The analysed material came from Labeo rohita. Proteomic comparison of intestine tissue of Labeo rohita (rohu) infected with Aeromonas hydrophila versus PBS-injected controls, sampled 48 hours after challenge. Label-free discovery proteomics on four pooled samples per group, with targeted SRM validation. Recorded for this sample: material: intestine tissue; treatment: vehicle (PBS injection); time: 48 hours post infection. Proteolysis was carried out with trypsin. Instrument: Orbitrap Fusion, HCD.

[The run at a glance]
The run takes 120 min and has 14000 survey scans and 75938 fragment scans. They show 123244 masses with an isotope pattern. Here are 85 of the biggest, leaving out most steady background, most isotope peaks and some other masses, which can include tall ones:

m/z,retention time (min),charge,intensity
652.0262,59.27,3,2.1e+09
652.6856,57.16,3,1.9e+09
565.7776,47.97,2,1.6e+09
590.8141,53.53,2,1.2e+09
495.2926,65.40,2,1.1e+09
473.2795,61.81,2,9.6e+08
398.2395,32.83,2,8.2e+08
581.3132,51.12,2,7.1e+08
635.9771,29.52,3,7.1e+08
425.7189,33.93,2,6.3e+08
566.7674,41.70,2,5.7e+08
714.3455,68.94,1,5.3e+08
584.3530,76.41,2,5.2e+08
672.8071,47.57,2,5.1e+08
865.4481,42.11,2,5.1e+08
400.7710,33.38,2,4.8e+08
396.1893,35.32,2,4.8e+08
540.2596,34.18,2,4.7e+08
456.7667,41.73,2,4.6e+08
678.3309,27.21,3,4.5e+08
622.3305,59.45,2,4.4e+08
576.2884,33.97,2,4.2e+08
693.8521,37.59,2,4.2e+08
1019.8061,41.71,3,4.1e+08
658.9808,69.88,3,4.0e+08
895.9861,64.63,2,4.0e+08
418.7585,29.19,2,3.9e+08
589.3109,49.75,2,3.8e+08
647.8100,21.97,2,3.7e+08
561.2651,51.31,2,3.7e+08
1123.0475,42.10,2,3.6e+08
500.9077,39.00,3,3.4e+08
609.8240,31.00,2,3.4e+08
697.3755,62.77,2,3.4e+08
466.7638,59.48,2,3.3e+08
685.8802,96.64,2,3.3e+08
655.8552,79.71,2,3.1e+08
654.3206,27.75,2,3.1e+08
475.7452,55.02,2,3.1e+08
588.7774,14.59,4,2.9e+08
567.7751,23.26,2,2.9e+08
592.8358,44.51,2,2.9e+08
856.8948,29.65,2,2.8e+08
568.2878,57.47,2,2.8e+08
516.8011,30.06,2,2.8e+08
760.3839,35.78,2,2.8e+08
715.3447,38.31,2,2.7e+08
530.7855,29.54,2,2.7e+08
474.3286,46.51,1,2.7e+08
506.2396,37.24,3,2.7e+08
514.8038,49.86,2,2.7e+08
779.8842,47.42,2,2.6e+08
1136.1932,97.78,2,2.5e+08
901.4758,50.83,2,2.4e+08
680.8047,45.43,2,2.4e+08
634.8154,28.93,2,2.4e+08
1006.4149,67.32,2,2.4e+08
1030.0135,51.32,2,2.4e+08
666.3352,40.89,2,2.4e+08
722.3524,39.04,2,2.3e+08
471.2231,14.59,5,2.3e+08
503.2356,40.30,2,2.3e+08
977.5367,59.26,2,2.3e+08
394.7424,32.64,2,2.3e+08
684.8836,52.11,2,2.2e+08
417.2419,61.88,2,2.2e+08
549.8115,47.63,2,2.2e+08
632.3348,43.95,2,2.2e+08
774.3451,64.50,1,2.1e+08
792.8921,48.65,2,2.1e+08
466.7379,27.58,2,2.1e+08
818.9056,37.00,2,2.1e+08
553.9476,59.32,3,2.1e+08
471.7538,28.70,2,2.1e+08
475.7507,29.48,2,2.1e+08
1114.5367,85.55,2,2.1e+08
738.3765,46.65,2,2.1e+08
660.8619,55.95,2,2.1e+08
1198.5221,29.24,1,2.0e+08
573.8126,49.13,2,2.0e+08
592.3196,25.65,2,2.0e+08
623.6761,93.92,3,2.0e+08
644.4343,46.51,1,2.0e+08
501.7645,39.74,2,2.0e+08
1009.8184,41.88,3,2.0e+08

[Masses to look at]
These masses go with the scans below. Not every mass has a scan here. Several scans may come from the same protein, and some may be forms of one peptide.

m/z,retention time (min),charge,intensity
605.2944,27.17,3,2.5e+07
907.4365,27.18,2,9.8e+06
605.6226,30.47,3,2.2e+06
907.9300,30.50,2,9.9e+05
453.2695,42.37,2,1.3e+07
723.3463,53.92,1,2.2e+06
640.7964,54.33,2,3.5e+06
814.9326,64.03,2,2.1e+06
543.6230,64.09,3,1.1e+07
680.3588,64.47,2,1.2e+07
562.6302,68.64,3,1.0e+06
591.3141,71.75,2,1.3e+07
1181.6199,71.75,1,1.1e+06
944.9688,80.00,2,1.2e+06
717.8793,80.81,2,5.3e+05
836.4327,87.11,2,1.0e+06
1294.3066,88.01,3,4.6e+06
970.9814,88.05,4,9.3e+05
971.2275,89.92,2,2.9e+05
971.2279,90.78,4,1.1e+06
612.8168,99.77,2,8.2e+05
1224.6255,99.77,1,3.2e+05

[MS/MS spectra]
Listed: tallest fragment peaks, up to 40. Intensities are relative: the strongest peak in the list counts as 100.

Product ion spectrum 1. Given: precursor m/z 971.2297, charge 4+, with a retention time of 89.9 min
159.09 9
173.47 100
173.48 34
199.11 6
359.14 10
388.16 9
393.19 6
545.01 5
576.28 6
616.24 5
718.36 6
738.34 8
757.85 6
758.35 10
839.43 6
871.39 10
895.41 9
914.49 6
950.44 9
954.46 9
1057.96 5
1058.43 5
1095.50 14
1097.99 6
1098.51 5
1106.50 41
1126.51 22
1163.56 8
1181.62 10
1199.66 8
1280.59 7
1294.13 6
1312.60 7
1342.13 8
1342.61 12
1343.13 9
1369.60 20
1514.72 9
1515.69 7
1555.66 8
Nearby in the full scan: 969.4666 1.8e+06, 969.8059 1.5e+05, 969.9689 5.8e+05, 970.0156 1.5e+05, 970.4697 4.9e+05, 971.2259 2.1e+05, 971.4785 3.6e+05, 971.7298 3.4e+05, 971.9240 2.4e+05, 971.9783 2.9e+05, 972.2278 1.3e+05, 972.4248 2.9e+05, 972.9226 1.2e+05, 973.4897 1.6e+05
Possible identities:
- LATPVTVSDTITPTC[Carbamidomethyl]LPTN[Deamidated]GDVLPHNAPC[Carbamidomethyl]YVTGWGR: low, 40%
- LATPVTVSDTITPTC[Carbamidomethyl]LPTNGDVLPHN[Deamidated]APC[Carbamidomethyl]YVTGWGR: very low, 5%
- anything else: low, 55%
From: pancreatic elastase II (ROHU_014835, A0A498NRA9), if the peptide is right
Peak assignments for the first candidate:
159.09 → W immonium
359.14 → int(PTC[Carbamidomethyl])
576.28 → y5
757.85 → y13++
758.35 → y13++ isotope
1095.50 → y9
1097.99 → y20-NH3++
1106.50 → y20++
1181.62 → b12-H2O
1199.66 → b12
1280.59 → y11
1342.13 → y24++
1514.72 → y13

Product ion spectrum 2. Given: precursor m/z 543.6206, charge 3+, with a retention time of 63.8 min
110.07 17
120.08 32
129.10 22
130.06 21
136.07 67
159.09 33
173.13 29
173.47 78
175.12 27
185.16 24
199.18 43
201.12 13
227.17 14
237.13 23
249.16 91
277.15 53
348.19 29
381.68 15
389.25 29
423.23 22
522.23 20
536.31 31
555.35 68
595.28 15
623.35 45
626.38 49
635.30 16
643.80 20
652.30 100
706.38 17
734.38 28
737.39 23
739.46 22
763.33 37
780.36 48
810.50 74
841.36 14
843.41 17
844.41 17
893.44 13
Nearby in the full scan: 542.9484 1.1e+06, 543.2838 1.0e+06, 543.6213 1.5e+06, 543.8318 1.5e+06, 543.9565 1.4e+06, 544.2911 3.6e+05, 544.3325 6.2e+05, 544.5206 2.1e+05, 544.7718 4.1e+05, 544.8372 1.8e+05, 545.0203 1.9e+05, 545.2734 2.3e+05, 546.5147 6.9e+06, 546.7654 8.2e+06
Possible identities:
- IIVHENWNSFTIR: high, 90%
From: pancreatic elastase II (ROHU_014835, A0A498NRA9)
Peak assignments:
110.07 → H immonium
120.08 → F immonium
159.09 → W immonium
175.12 → y1
199.18 → a2
227.17 → b2
389.25 → y3
536.31 → y4
623.35 → y5
643.80 → y10-NH3++
652.30 → y10++
706.38 → b6
737.39 → y6
Likely also present: VIKDFMIQGGDFTR/3 at m/z 542.95, with y3 423.23, y5 595.28, b6 734.38, y7 780.36, y8 893.44

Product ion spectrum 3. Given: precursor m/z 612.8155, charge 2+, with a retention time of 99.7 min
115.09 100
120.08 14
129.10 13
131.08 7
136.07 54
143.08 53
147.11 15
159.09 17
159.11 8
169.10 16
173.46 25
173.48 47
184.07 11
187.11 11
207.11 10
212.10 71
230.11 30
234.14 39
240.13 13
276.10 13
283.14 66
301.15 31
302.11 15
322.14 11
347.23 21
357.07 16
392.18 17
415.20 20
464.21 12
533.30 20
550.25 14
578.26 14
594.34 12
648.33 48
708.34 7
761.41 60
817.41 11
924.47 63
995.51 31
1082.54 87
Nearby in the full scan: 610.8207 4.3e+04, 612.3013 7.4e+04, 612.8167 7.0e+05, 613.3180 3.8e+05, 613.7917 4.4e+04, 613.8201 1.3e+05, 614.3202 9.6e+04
Possible identities:
- [Carbamyl]-VSAYIDWISK: high, 90%
From: pancreatic elastase II (ROHU_014835, A0A498NRA9)
Peak assignments:
115.09 → a1
129.10 → y1-H2O
136.07 → Y immonium
143.08 → b1
147.11 → y1
159.09 → W immonium
212.10 → b2-H2O
230.11 → b2
234.14 → y2
283.14 → b3-H2O
301.15 → b3
302.11 → int(DW)
322.14 → int(SAY)
347.23 → y3
392.18 → int(YID)
415.20 → int(IDW)
464.21 → b4
533.30 → y4
578.26 → int(YIDW)
648.33 → y5
761.41 → y6
924.47 → y7
995.51 → y8
1082.54 → y9

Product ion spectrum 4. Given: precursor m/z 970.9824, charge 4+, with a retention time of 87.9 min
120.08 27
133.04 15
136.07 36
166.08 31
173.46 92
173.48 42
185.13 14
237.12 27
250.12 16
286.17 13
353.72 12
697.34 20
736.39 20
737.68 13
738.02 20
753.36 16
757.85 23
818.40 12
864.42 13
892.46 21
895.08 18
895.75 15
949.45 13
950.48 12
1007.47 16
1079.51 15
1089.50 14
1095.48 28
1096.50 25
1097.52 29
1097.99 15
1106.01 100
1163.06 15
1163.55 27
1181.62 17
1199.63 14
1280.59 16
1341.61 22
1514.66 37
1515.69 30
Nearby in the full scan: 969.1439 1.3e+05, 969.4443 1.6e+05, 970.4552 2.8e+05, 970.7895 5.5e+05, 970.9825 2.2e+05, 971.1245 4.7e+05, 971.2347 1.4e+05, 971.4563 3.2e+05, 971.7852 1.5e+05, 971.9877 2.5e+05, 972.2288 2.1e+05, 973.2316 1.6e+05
Possible identities:
- LATPVTVSDTITPTC[Carbamidomethyl]LPTNGDVLPHNAPC[Carbamidomethyl]YVTGWGR: low, 60%
- anything else: low, 40%
From: pancreatic elastase II (ROHU_014835, A0A498NRA9), if the peptide is right
Peak assignments:
133.04 → C(cam) immonium
136.07 → Y immonium
185.13 → b2
286.17 → b3
737.68 → y20+++
738.02 → y20+++ isotope
757.85 → y13++
1095.48 → y9
1097.52 → y20-NH3++
1106.01 → y20++
1181.62 → b12-H2O
1199.63 → b12
1280.59 → y11
1341.61 → y24++
1514.66 → y13

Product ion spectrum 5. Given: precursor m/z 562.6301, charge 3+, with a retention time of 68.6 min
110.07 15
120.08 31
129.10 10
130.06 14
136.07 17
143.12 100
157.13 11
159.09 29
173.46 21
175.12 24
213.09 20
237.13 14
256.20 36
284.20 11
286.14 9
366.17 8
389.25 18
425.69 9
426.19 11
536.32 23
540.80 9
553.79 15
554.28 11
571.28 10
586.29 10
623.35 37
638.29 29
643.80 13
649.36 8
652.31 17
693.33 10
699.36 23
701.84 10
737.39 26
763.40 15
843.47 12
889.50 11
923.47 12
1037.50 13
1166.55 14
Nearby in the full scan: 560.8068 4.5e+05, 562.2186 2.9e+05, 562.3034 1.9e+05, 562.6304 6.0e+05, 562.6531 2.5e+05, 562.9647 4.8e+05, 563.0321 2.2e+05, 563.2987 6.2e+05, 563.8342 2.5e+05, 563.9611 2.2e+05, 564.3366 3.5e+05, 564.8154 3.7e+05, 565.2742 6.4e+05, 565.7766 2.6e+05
Against scan 2, the neutral mass is about 57.03 Da heavier. Shared peaks include that scan's y1, y3, y4, y5, y6 and y10++. Shifted by that mass: scan 2's b2 to 284.20, b6 to 763.40.
Possible identities:
- [Carbamidomethyl]-IIVHENWNSFTIR: moderate, 70%
- anything else: very low, 30%
From: pancreatic elastase II (ROHU_014835, A0A498NRA9), if the peptide is right
Peak assignments:
110.07 → H immonium
120.08 → F immonium
143.12 → a1
159.09 → W immonium
175.12 → y1
237.13 → int(VH)
256.20 → a2
284.20 → b2
366.17 → int(VHE)
389.25 → y3
536.32 → y4
623.35 → y5
643.80 → y10-NH3++
649.36 → b5
652.31 → y10++
693.33 → y11-NH3++
701.84 → y11++
737.39 → y6
763.40 → b6
923.47 → y7
1037.50 → y8
1166.55 → y9

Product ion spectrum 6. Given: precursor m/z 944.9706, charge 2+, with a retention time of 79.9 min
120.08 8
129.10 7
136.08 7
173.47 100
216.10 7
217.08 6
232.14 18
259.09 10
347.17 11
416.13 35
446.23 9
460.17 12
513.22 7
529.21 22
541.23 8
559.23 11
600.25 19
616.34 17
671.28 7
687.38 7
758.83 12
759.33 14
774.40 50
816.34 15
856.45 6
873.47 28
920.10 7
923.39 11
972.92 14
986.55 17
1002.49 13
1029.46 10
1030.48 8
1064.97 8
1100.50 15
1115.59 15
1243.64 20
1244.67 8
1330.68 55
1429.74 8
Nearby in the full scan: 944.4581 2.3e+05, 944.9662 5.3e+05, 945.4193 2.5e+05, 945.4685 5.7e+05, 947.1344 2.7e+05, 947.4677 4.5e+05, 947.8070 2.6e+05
Possible identities:
- DTADGVSQELVSAGLVDGR: very high, 99%
From: non-specific serine/threonine protein kinase (H4Q32_004041, A0ABQ8MXF5)
Peak assignments:
216.10 → int(SQ)
217.08 → b2
232.14 → y2
347.17 → y3
446.23 → y4
460.17 → b5
541.23 → b6-H2O
559.23 → b6
616.34 → y6
687.38 → y7
774.40 → y8
856.45 → y9-NH3
873.47 → y9
986.55 → y10
1115.59 → y11
1243.64 → y12
1330.68 → y13
1429.74 → y14

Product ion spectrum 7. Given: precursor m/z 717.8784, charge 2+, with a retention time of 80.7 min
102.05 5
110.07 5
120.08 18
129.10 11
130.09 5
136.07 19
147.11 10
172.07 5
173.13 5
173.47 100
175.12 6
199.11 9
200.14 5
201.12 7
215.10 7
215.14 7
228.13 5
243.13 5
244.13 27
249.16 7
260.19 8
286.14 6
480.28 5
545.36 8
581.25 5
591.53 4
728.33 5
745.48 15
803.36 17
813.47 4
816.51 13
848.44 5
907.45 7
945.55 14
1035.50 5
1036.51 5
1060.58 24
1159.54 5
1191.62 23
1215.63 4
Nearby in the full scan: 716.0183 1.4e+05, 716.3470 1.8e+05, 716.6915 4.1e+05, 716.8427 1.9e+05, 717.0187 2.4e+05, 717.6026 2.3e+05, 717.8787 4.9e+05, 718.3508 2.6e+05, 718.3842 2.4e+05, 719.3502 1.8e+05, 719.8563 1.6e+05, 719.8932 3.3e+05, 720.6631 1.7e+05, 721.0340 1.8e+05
Possible identities:
- SGVMDEASIATILK: very high, 99%
From: non-specific serine/threonine protein kinase (H4Q32_004041, A0ABQ8MXF5)
Peak assignments:
102.05 → E immonium
129.10 → y1-H2O
130.09 → y1-NH3
147.11 → y1
244.13 → b3
260.19 → y2
545.36 → y5
745.48 → y7
816.51 → y8
945.55 → y9
1060.58 → y10
1191.62 → y11

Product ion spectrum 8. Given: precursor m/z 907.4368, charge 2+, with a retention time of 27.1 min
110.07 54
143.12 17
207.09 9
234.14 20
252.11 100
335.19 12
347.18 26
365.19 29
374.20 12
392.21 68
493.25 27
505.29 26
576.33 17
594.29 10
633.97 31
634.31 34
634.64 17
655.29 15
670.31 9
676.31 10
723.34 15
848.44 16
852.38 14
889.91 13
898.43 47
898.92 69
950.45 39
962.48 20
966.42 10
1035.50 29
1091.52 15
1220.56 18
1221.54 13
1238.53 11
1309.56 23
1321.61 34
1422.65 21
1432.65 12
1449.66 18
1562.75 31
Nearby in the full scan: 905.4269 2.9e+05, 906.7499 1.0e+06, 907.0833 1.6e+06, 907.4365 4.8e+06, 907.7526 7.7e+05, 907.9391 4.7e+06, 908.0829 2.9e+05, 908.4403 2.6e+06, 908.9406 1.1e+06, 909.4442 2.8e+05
Possible identities:
- HNLQTEENGSQAIGTSK: very high, 99%
From: pancreatic elastase II (ROHU_014835, A0A498NRA9)
Peak assignments:
110.07 → H immonium
234.14 → y2
252.11 → b2
335.19 → y3
347.18 → b3-H2O
365.19 → b3
374.20 → y4-H2O
392.21 → y4
493.25 → b4
505.29 → y5
576.33 → y6
594.29 → b5
655.29 → b12++
723.34 → b6
848.44 → y9
852.38 → b7
898.43 → prec-H2O++
898.92 → prec-NH3++
962.48 → y10
966.42 → b8
1091.52 → y11
1220.56 → y12
1238.53 → b11
1309.56 → b12
1321.61 → y13
1422.65 → b13
1432.65 → y14-NH3
1449.66 → y14
1562.75 → y15

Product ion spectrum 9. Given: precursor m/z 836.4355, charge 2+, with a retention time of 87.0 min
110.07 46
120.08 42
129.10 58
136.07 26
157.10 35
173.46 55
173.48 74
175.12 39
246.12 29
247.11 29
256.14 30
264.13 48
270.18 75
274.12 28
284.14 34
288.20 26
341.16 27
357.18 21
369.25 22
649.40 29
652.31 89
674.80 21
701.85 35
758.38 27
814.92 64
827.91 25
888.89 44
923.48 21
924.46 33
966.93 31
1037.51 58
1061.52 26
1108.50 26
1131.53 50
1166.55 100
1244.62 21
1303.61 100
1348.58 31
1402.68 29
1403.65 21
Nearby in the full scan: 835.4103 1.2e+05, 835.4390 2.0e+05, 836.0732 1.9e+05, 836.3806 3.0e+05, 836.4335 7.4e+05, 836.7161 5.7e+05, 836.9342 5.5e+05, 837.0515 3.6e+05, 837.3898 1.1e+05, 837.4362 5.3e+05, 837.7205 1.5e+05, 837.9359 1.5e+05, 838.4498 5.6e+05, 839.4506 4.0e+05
Possible identities:
- [Carbamyl]-IIVHENWNSFTIR: high, 85%
- anything else: very low, 15%
From: pancreatic elastase II (ROHU_014835, A0A498NRA9)
Peak assignments:
110.07 → H immonium
120.08 → F immonium
129.10 → a1
157.10 → b1
175.12 → y1
270.18 → b2
288.20 → y2
369.25 → b3
652.31 → y10++
701.85 → y11++
758.38 → y12++
827.91 → prec-NH3++
923.48 → y7
1037.51 → y8
1166.55 → y9
1303.61 → y10
1402.68 → y11

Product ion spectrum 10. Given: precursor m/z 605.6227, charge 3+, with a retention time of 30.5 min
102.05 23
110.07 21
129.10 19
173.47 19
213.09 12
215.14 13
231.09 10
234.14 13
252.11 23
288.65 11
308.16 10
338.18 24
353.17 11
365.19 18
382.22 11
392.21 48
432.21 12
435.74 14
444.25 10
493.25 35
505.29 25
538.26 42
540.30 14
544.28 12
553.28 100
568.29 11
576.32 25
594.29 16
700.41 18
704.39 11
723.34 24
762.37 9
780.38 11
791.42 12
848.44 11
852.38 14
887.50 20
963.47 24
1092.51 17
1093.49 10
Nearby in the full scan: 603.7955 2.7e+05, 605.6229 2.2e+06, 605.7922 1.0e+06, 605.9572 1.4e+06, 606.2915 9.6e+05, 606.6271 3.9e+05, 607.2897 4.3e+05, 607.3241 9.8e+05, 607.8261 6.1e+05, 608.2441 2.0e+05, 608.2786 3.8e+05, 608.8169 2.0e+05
Relative to scan 8, this peptide measures about 0.99 Da heavier. Recurring here: scan 8's b4, b5, b6, b7, y2, y4, y5 and y9. Shifted by that mass: that scan's y10 to 963.47, y11 to 1092.51.
Possible identities:
- HNLQTEEN[Deamidated]GSQAIGTSK: very high, 99%
From: pancreatic elastase II (ROHU_014835, A0A498NRA9)
Peak assignments:
102.05 → E immonium
110.07 → H immonium
129.10 → y1-H2O
213.09 → int(TE-H2O)
231.09 → int(TE)
234.14 → y2
252.11 → b2
288.65 → b5-H2O++
353.17 → b6-H2O++
365.19 → b3
392.21 → y4
493.25 → b4
505.29 → y5
594.29 → b5
704.39 → y7
723.34 → b6
791.42 → y8
848.44 → y9
852.38 → b7
963.47 → y10
1092.51 → y11

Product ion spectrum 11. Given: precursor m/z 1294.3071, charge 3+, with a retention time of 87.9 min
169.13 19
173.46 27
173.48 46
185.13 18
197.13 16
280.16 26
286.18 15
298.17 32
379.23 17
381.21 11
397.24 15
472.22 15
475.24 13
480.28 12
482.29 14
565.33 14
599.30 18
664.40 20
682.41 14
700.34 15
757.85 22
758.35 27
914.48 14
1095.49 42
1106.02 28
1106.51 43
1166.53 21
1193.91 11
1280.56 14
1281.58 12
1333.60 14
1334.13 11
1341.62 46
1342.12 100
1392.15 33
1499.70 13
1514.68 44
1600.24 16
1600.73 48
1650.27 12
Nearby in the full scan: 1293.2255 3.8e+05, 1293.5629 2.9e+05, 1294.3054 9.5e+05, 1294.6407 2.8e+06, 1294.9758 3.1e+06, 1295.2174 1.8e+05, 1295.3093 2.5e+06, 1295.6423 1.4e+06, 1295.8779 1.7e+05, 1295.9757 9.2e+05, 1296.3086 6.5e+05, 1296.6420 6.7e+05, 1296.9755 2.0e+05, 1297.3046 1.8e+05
Possible identities:
- LATPVTVSDTITPTC[Carbamidomethyl]LPTNGDVLPHNAPC[Carbamidomethyl]YVTGWGR: high, 90%
From: pancreatic elastase II (ROHU_014835, A0A498NRA9)
Peak assignments:
185.13 → b2
280.16 → int(TPV-H2O)
286.18 → b3
298.17 → int(TPV)
397.24 → int(PVTV)
472.22 → int(PTC[Carbamidomethyl]L)
475.24 → y4
482.29 → b5
565.33 → b6-H2O
599.30 → int(PVTVSD)
664.40 → b7-H2O
682.41 → b7
757.85 → y13++
758.35 → y13++ isotope
1095.49 → y9
1106.02 → y20++
1106.51 → y20++ isotope
1166.53 → y10
1341.62 → y24++
1342.12 → y24++ isotope
1392.15 → y25++
1514.68 → y13
1600.24 → y29++
1600.73 → y29++ isotope

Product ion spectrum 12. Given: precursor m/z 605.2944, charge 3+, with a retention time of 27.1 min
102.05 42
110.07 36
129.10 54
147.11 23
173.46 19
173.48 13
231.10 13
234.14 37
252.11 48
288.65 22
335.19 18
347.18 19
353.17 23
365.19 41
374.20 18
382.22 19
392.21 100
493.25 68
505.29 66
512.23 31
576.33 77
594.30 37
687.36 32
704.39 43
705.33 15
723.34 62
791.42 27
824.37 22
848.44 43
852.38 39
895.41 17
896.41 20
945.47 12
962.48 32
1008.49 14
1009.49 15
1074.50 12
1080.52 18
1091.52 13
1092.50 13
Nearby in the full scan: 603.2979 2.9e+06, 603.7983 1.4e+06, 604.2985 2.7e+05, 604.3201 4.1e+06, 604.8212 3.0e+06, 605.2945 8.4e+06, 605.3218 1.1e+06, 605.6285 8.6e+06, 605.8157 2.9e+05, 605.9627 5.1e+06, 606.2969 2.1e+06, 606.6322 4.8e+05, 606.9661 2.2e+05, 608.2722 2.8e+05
The same neutral mass as scan 8, at another charge and at about the same time. The peaks in common include scan 8's y2, y3, y4, y5, y6, y9, y10 and y11.
Possible identities:
- HNLQTEENGSQAIGTSK: very high, 99%
From: pancreatic elastase II (ROHU_014835, A0A498NRA9)
Peak assignments:
102.05 → E immonium
110.07 → H immonium
129.10 → y1-H2O
147.11 → y1
231.10 → int(TE)
234.14 → y2
252.11 → b2
288.65 → b5-H2O++
335.19 → y3
347.18 → b3-H2O
353.17 → b6-H2O++
365.19 → b3
374.20 → y4-H2O
392.21 → y4
493.25 → b4
505.29 → y5
512.23 → b9++
576.33 → y6
594.30 → b5
687.36 → y7-NH3
704.39 → y7
705.33 → b6-H2O
723.34 → b6
791.42 → y8
848.44 → y9
852.38 → b7
945.47 → y10-NH3
962.48 → y10
1074.50 → y11-NH3
1091.52 → y11

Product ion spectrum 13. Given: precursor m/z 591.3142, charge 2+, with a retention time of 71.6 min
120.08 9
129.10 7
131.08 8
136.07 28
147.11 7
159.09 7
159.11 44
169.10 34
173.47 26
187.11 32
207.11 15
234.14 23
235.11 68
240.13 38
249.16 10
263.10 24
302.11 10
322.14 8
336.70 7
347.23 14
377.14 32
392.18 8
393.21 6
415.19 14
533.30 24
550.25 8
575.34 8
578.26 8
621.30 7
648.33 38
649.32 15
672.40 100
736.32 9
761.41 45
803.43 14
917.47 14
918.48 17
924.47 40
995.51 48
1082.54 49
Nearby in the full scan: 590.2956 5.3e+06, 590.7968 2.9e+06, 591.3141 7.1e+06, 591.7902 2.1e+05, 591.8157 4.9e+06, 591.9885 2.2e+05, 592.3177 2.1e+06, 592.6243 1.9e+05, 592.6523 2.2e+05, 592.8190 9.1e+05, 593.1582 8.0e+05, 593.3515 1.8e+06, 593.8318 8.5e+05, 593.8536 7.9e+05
Compared with scan 3, this peptide measures about 43.00 Da lighter. Recurring here: that scan's y2, y3, y4, y5, y6, y7, y8 and y9. Moved by the same mass: that scan's b2 to 187.11.
Possible identities:
- VSAYIDWISK: very high, 99%
From: pancreatic elastase II (ROHU_014835, A0A498NRA9)
Peak assignments:
129.10 → y1-H2O
136.07 → Y immonium
147.11 → y1
159.09 → W immonium
159.11 → a2
169.10 → b2-H2O
187.11 → b2
207.11 → int(AY-CO)
234.14 → y2
235.11 → int(AY)
240.13 → b3-H2O
302.11 → int(DW)
322.14 → int(SAY)
347.23 → y3
392.18 → int(YID)
415.19 → int(IDW)
533.30 → y4
578.26 → int(YIDW)
648.33 → y5
649.32 → b6
761.41 → y6
924.47 → y7
995.51 → y8
1082.54 → y9

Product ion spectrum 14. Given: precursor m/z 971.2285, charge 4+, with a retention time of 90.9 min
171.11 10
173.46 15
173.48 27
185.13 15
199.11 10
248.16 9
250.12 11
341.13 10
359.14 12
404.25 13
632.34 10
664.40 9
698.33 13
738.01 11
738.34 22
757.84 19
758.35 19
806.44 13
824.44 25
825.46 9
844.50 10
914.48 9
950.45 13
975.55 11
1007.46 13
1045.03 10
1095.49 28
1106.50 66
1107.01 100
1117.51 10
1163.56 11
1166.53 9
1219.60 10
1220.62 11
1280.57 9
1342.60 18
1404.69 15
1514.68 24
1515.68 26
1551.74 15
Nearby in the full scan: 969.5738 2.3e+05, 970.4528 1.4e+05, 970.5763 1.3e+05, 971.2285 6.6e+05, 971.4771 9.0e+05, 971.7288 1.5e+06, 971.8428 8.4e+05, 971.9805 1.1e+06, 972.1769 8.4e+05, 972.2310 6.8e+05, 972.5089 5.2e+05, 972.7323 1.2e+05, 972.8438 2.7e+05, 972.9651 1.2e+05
Compared with scan 11, the neutral mass is about 0.99 Da heavier. The peaks in common include that scan's b2, y9, y10, y13 and y13++. Shifted by that mass, divided by the ion's charge: scan 11's y20++ to 1106.50.
Possible identities:
- LATPVTVSDTITPTC[Carbamidomethyl]LPTN[Deamidated]GDVLPHNAPC[Carbamidomethyl]YVTGWGR: low, 55%
- anything else: low, 45%
From: pancreatic elastase II (ROHU_014835, A0A498NRA9), if the peptide is right
Peak assignments:
185.13 → b2
341.13 → int(PTC[Carbamidomethyl]-H2O)
359.14 → int(PTC[Carbamidomethyl])
664.40 → b7-H2O
738.01 → y20+++
738.34 → y20+++ isotope
757.84 → y13++
758.35 → y13++ isotope
1007.46 → y18++
1095.49 → y9
1106.50 → y20++
1107.01 → y20++ isotope
1166.53 → y10
1280.57 → y11
1514.68 → y13
1515.68 → y13 isotope

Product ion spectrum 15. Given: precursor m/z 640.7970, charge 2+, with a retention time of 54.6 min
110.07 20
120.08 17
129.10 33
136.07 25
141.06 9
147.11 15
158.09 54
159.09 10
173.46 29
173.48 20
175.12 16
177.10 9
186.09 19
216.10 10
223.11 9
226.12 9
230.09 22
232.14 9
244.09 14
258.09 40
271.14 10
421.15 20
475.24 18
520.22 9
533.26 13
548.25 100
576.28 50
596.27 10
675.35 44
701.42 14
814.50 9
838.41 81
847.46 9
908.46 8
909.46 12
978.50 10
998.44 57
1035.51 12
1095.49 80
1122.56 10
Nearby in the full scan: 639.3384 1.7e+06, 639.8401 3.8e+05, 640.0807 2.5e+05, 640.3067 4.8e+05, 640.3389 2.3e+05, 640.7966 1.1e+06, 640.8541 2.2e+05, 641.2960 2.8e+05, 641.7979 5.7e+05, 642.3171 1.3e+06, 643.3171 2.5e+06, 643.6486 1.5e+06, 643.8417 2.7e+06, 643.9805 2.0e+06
Possible identities:
- NAPC[Carbamidomethyl]YVTGWGR: very high, 99%
From: pancreatic elastase II (ROHU_014835, A0A498NRA9)
Peak assignments:
136.07 → Y immonium
158.09 → a2
159.09 → W immonium
175.12 → y1
186.09 → b2
230.09 → int(PC[Carbamidomethyl]-CO)
232.14 → y2
258.09 → int(PC[Carbamidomethyl])
421.15 → int(PC[Carbamidomethyl]Y)
475.24 → y4
520.22 → int(PC[Carbamidomethyl]YV)
548.25 → y9++
576.28 → y5
675.35 → y6
838.41 → y7
998.44 → y8
1095.49 → y9

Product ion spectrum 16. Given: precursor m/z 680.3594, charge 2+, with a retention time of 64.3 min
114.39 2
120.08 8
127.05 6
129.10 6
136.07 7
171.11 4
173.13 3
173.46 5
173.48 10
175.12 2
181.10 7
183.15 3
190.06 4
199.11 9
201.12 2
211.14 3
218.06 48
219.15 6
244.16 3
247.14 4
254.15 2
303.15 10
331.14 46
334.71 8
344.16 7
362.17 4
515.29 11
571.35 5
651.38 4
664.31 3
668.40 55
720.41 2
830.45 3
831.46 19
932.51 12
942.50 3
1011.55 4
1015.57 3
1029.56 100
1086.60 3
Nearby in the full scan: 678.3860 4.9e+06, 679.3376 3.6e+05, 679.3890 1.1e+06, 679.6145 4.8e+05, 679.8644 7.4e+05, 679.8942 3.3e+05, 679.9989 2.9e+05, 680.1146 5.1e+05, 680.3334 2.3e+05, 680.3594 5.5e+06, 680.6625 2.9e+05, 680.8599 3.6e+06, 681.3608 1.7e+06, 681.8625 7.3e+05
Possible identities:
- C[Carbamidomethyl]GLPTYPPVISR: very high, 99%
From: pancreatic elastase II (ROHU_014835, A0A498NRA9)
Peak assignments:
136.07 → Y immonium
171.11 → int(GL)
173.13 → int(IS-CO)
175.12 → y1
181.10 → int(PT-H2O)
183.15 → int(LP-CO)
190.06 → a2
199.11 → int(PT)
201.12 → int(IS)
211.14 → int(LP)
218.06 → b2
303.15 → a3
331.14 → b3
334.71 → y6++
344.16 → int(PTY-H2O)
362.17 → int(PTY)
515.29 → y9++
571.35 → y5
651.38 → y6-NH3
668.40 → y6
831.46 → y7
932.51 → y8
1011.55 → y9-H2O
1029.56 → y9

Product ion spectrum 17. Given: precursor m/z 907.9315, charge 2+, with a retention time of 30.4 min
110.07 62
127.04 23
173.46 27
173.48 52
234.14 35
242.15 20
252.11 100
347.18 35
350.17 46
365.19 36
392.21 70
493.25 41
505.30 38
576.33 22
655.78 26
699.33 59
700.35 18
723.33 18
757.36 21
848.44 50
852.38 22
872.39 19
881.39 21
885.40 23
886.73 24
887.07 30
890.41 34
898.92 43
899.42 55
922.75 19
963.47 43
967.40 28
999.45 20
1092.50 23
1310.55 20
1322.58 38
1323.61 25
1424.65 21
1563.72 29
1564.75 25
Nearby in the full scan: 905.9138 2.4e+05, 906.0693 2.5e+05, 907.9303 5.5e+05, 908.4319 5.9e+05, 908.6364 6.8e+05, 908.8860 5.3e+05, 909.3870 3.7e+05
Same neutral mass as scan 10, in a different charge state and at about the same time. Shared peaks include that scan's b6, b7, y2, y4, y5, y9, y10 and y11.
Possible identities:
- HNLQTEEN[Deamidated]GSQAIGTSK: very high, 99%
From: pancreatic elastase II (ROHU_014835, A0A498NRA9)
Peak assignments:
110.07 → H immonium
234.14 → y2
242.15 → int(LQ)
252.11 → b2
347.18 → b3-H2O
365.19 → b3
392.21 → y4
493.25 → b4
505.30 → y5
576.33 → y6
655.78 → b12++
723.33 → b6
848.44 → y9
852.38 → b7
898.92 → prec-H2O++
899.42 → prec-NH3++
963.47 → y10
967.40 → b8
1092.50 → y11
1310.55 → b12
1322.58 → y13
1563.72 → y15

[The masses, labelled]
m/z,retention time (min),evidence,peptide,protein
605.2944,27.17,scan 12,HNLQTEENGSQAIGTSK,pancreatic elastase II (A0A498NRA9)
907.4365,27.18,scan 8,HNLQTEENGSQAIGTSK,pancreatic elastase II (A0A498NRA9)
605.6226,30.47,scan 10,HNLQTEEN[Deamidated]GSQAIGTSK,pancreatic elastase II (A0A498NRA9)
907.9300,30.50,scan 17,HNLQTEEN[Deamidated]GSQAIGTSK,pancreatic elastase II (A0A498NRA9)
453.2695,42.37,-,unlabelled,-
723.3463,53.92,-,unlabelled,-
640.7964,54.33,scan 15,NAPC[Carbamidomethyl]YVTGWGR,pancreatic elastase II (A0A498NRA9)
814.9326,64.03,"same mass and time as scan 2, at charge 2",IIVHENWNSFTIR,pancreatic elastase II (A0A498NRA9)
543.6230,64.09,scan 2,IIVHENWNSFTIR,pancreatic elastase II (A0A498NRA9)
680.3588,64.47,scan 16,C[Carbamidomethyl]GLPTYPPVISR,pancreatic elastase II (A0A498NRA9)
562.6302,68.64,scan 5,[Carbamidomethyl]-IIVHENWNSFTIR (uncertain),"pancreatic elastase II (A0A498NRA9), if the peptide is right"
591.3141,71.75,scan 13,VSAYIDWISK,pancreatic elastase II (A0A498NRA9)
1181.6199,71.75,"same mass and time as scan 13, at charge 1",VSAYIDWISK,pancreatic elastase II (A0A498NRA9)
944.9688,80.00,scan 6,DTADGVSQELVSAGLVDGR,non-specific serine/threonine protein kinase (A0ABQ8MXF5)
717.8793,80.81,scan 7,SGVMDEASIATILK,non-specific serine/threonine protein kinase (A0ABQ8MXF5)
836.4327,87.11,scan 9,[Carbamyl]-IIVHENWNSFTIR,pancreatic elastase II (A0A498NRA9)
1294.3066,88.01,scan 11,LATPVTVSDTITPTC[Carbamidomethyl]LPTNGDVLPHNAPC[Carbamidomethyl]YVTGWGR,pancreatic elastase II (A0A498NRA9)
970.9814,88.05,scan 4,LATPVTVSDTITPTC[Carbamidomethyl]LPTNGDVLPHNAPC[Carbamidomethyl]YVTGWGR (uncertain),"pancreatic elastase II (A0A498NRA9), if the peptide is right"
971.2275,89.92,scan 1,LATPVTVSDTITPTC[Carbamidomethyl]LPTN[Deamidated]GDVLPHNAPC[Carbamidomethyl]YVTGWGR (only a guess),"pancreatic elastase II (A0A498NRA9), if the peptide is right"
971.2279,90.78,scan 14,LATPVTVSDTITPTC[Carbamidomethyl]LPTN[Deamidated]GDVLPHNAPC[Carbamidomethyl]YVTGWGR (uncertain),"pancreatic elastase II (A0A498NRA9), if the peptide is right"
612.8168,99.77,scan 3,[Carbamyl]-VSAYIDWISK,pancreatic elastase II (A0A498NRA9)
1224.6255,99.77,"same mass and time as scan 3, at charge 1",[Carbamyl]-VSAYIDWISK,pancreatic elastase II (A0A498NRA9)

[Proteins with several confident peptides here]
- Scans 2, 3, 8, 9, 10, 11, 12, 13, 15, 16 and 17: 6 peptides of pancreatic elastase II (ROHU_014835, A0A498NRA9). These scans cover residues 17-28, 87-116, 124-159 and 252-261 of its 265 residues. Scans 1, 4, 5 and 14 may belong here too.
- Scans 6 and 7: 2 peptides of non-specific serine/threonine protein kinase (H4Q32_004041, A0ABQ8MXF5). These scans cover residues 115-128 and 438-456 of its 506 residues.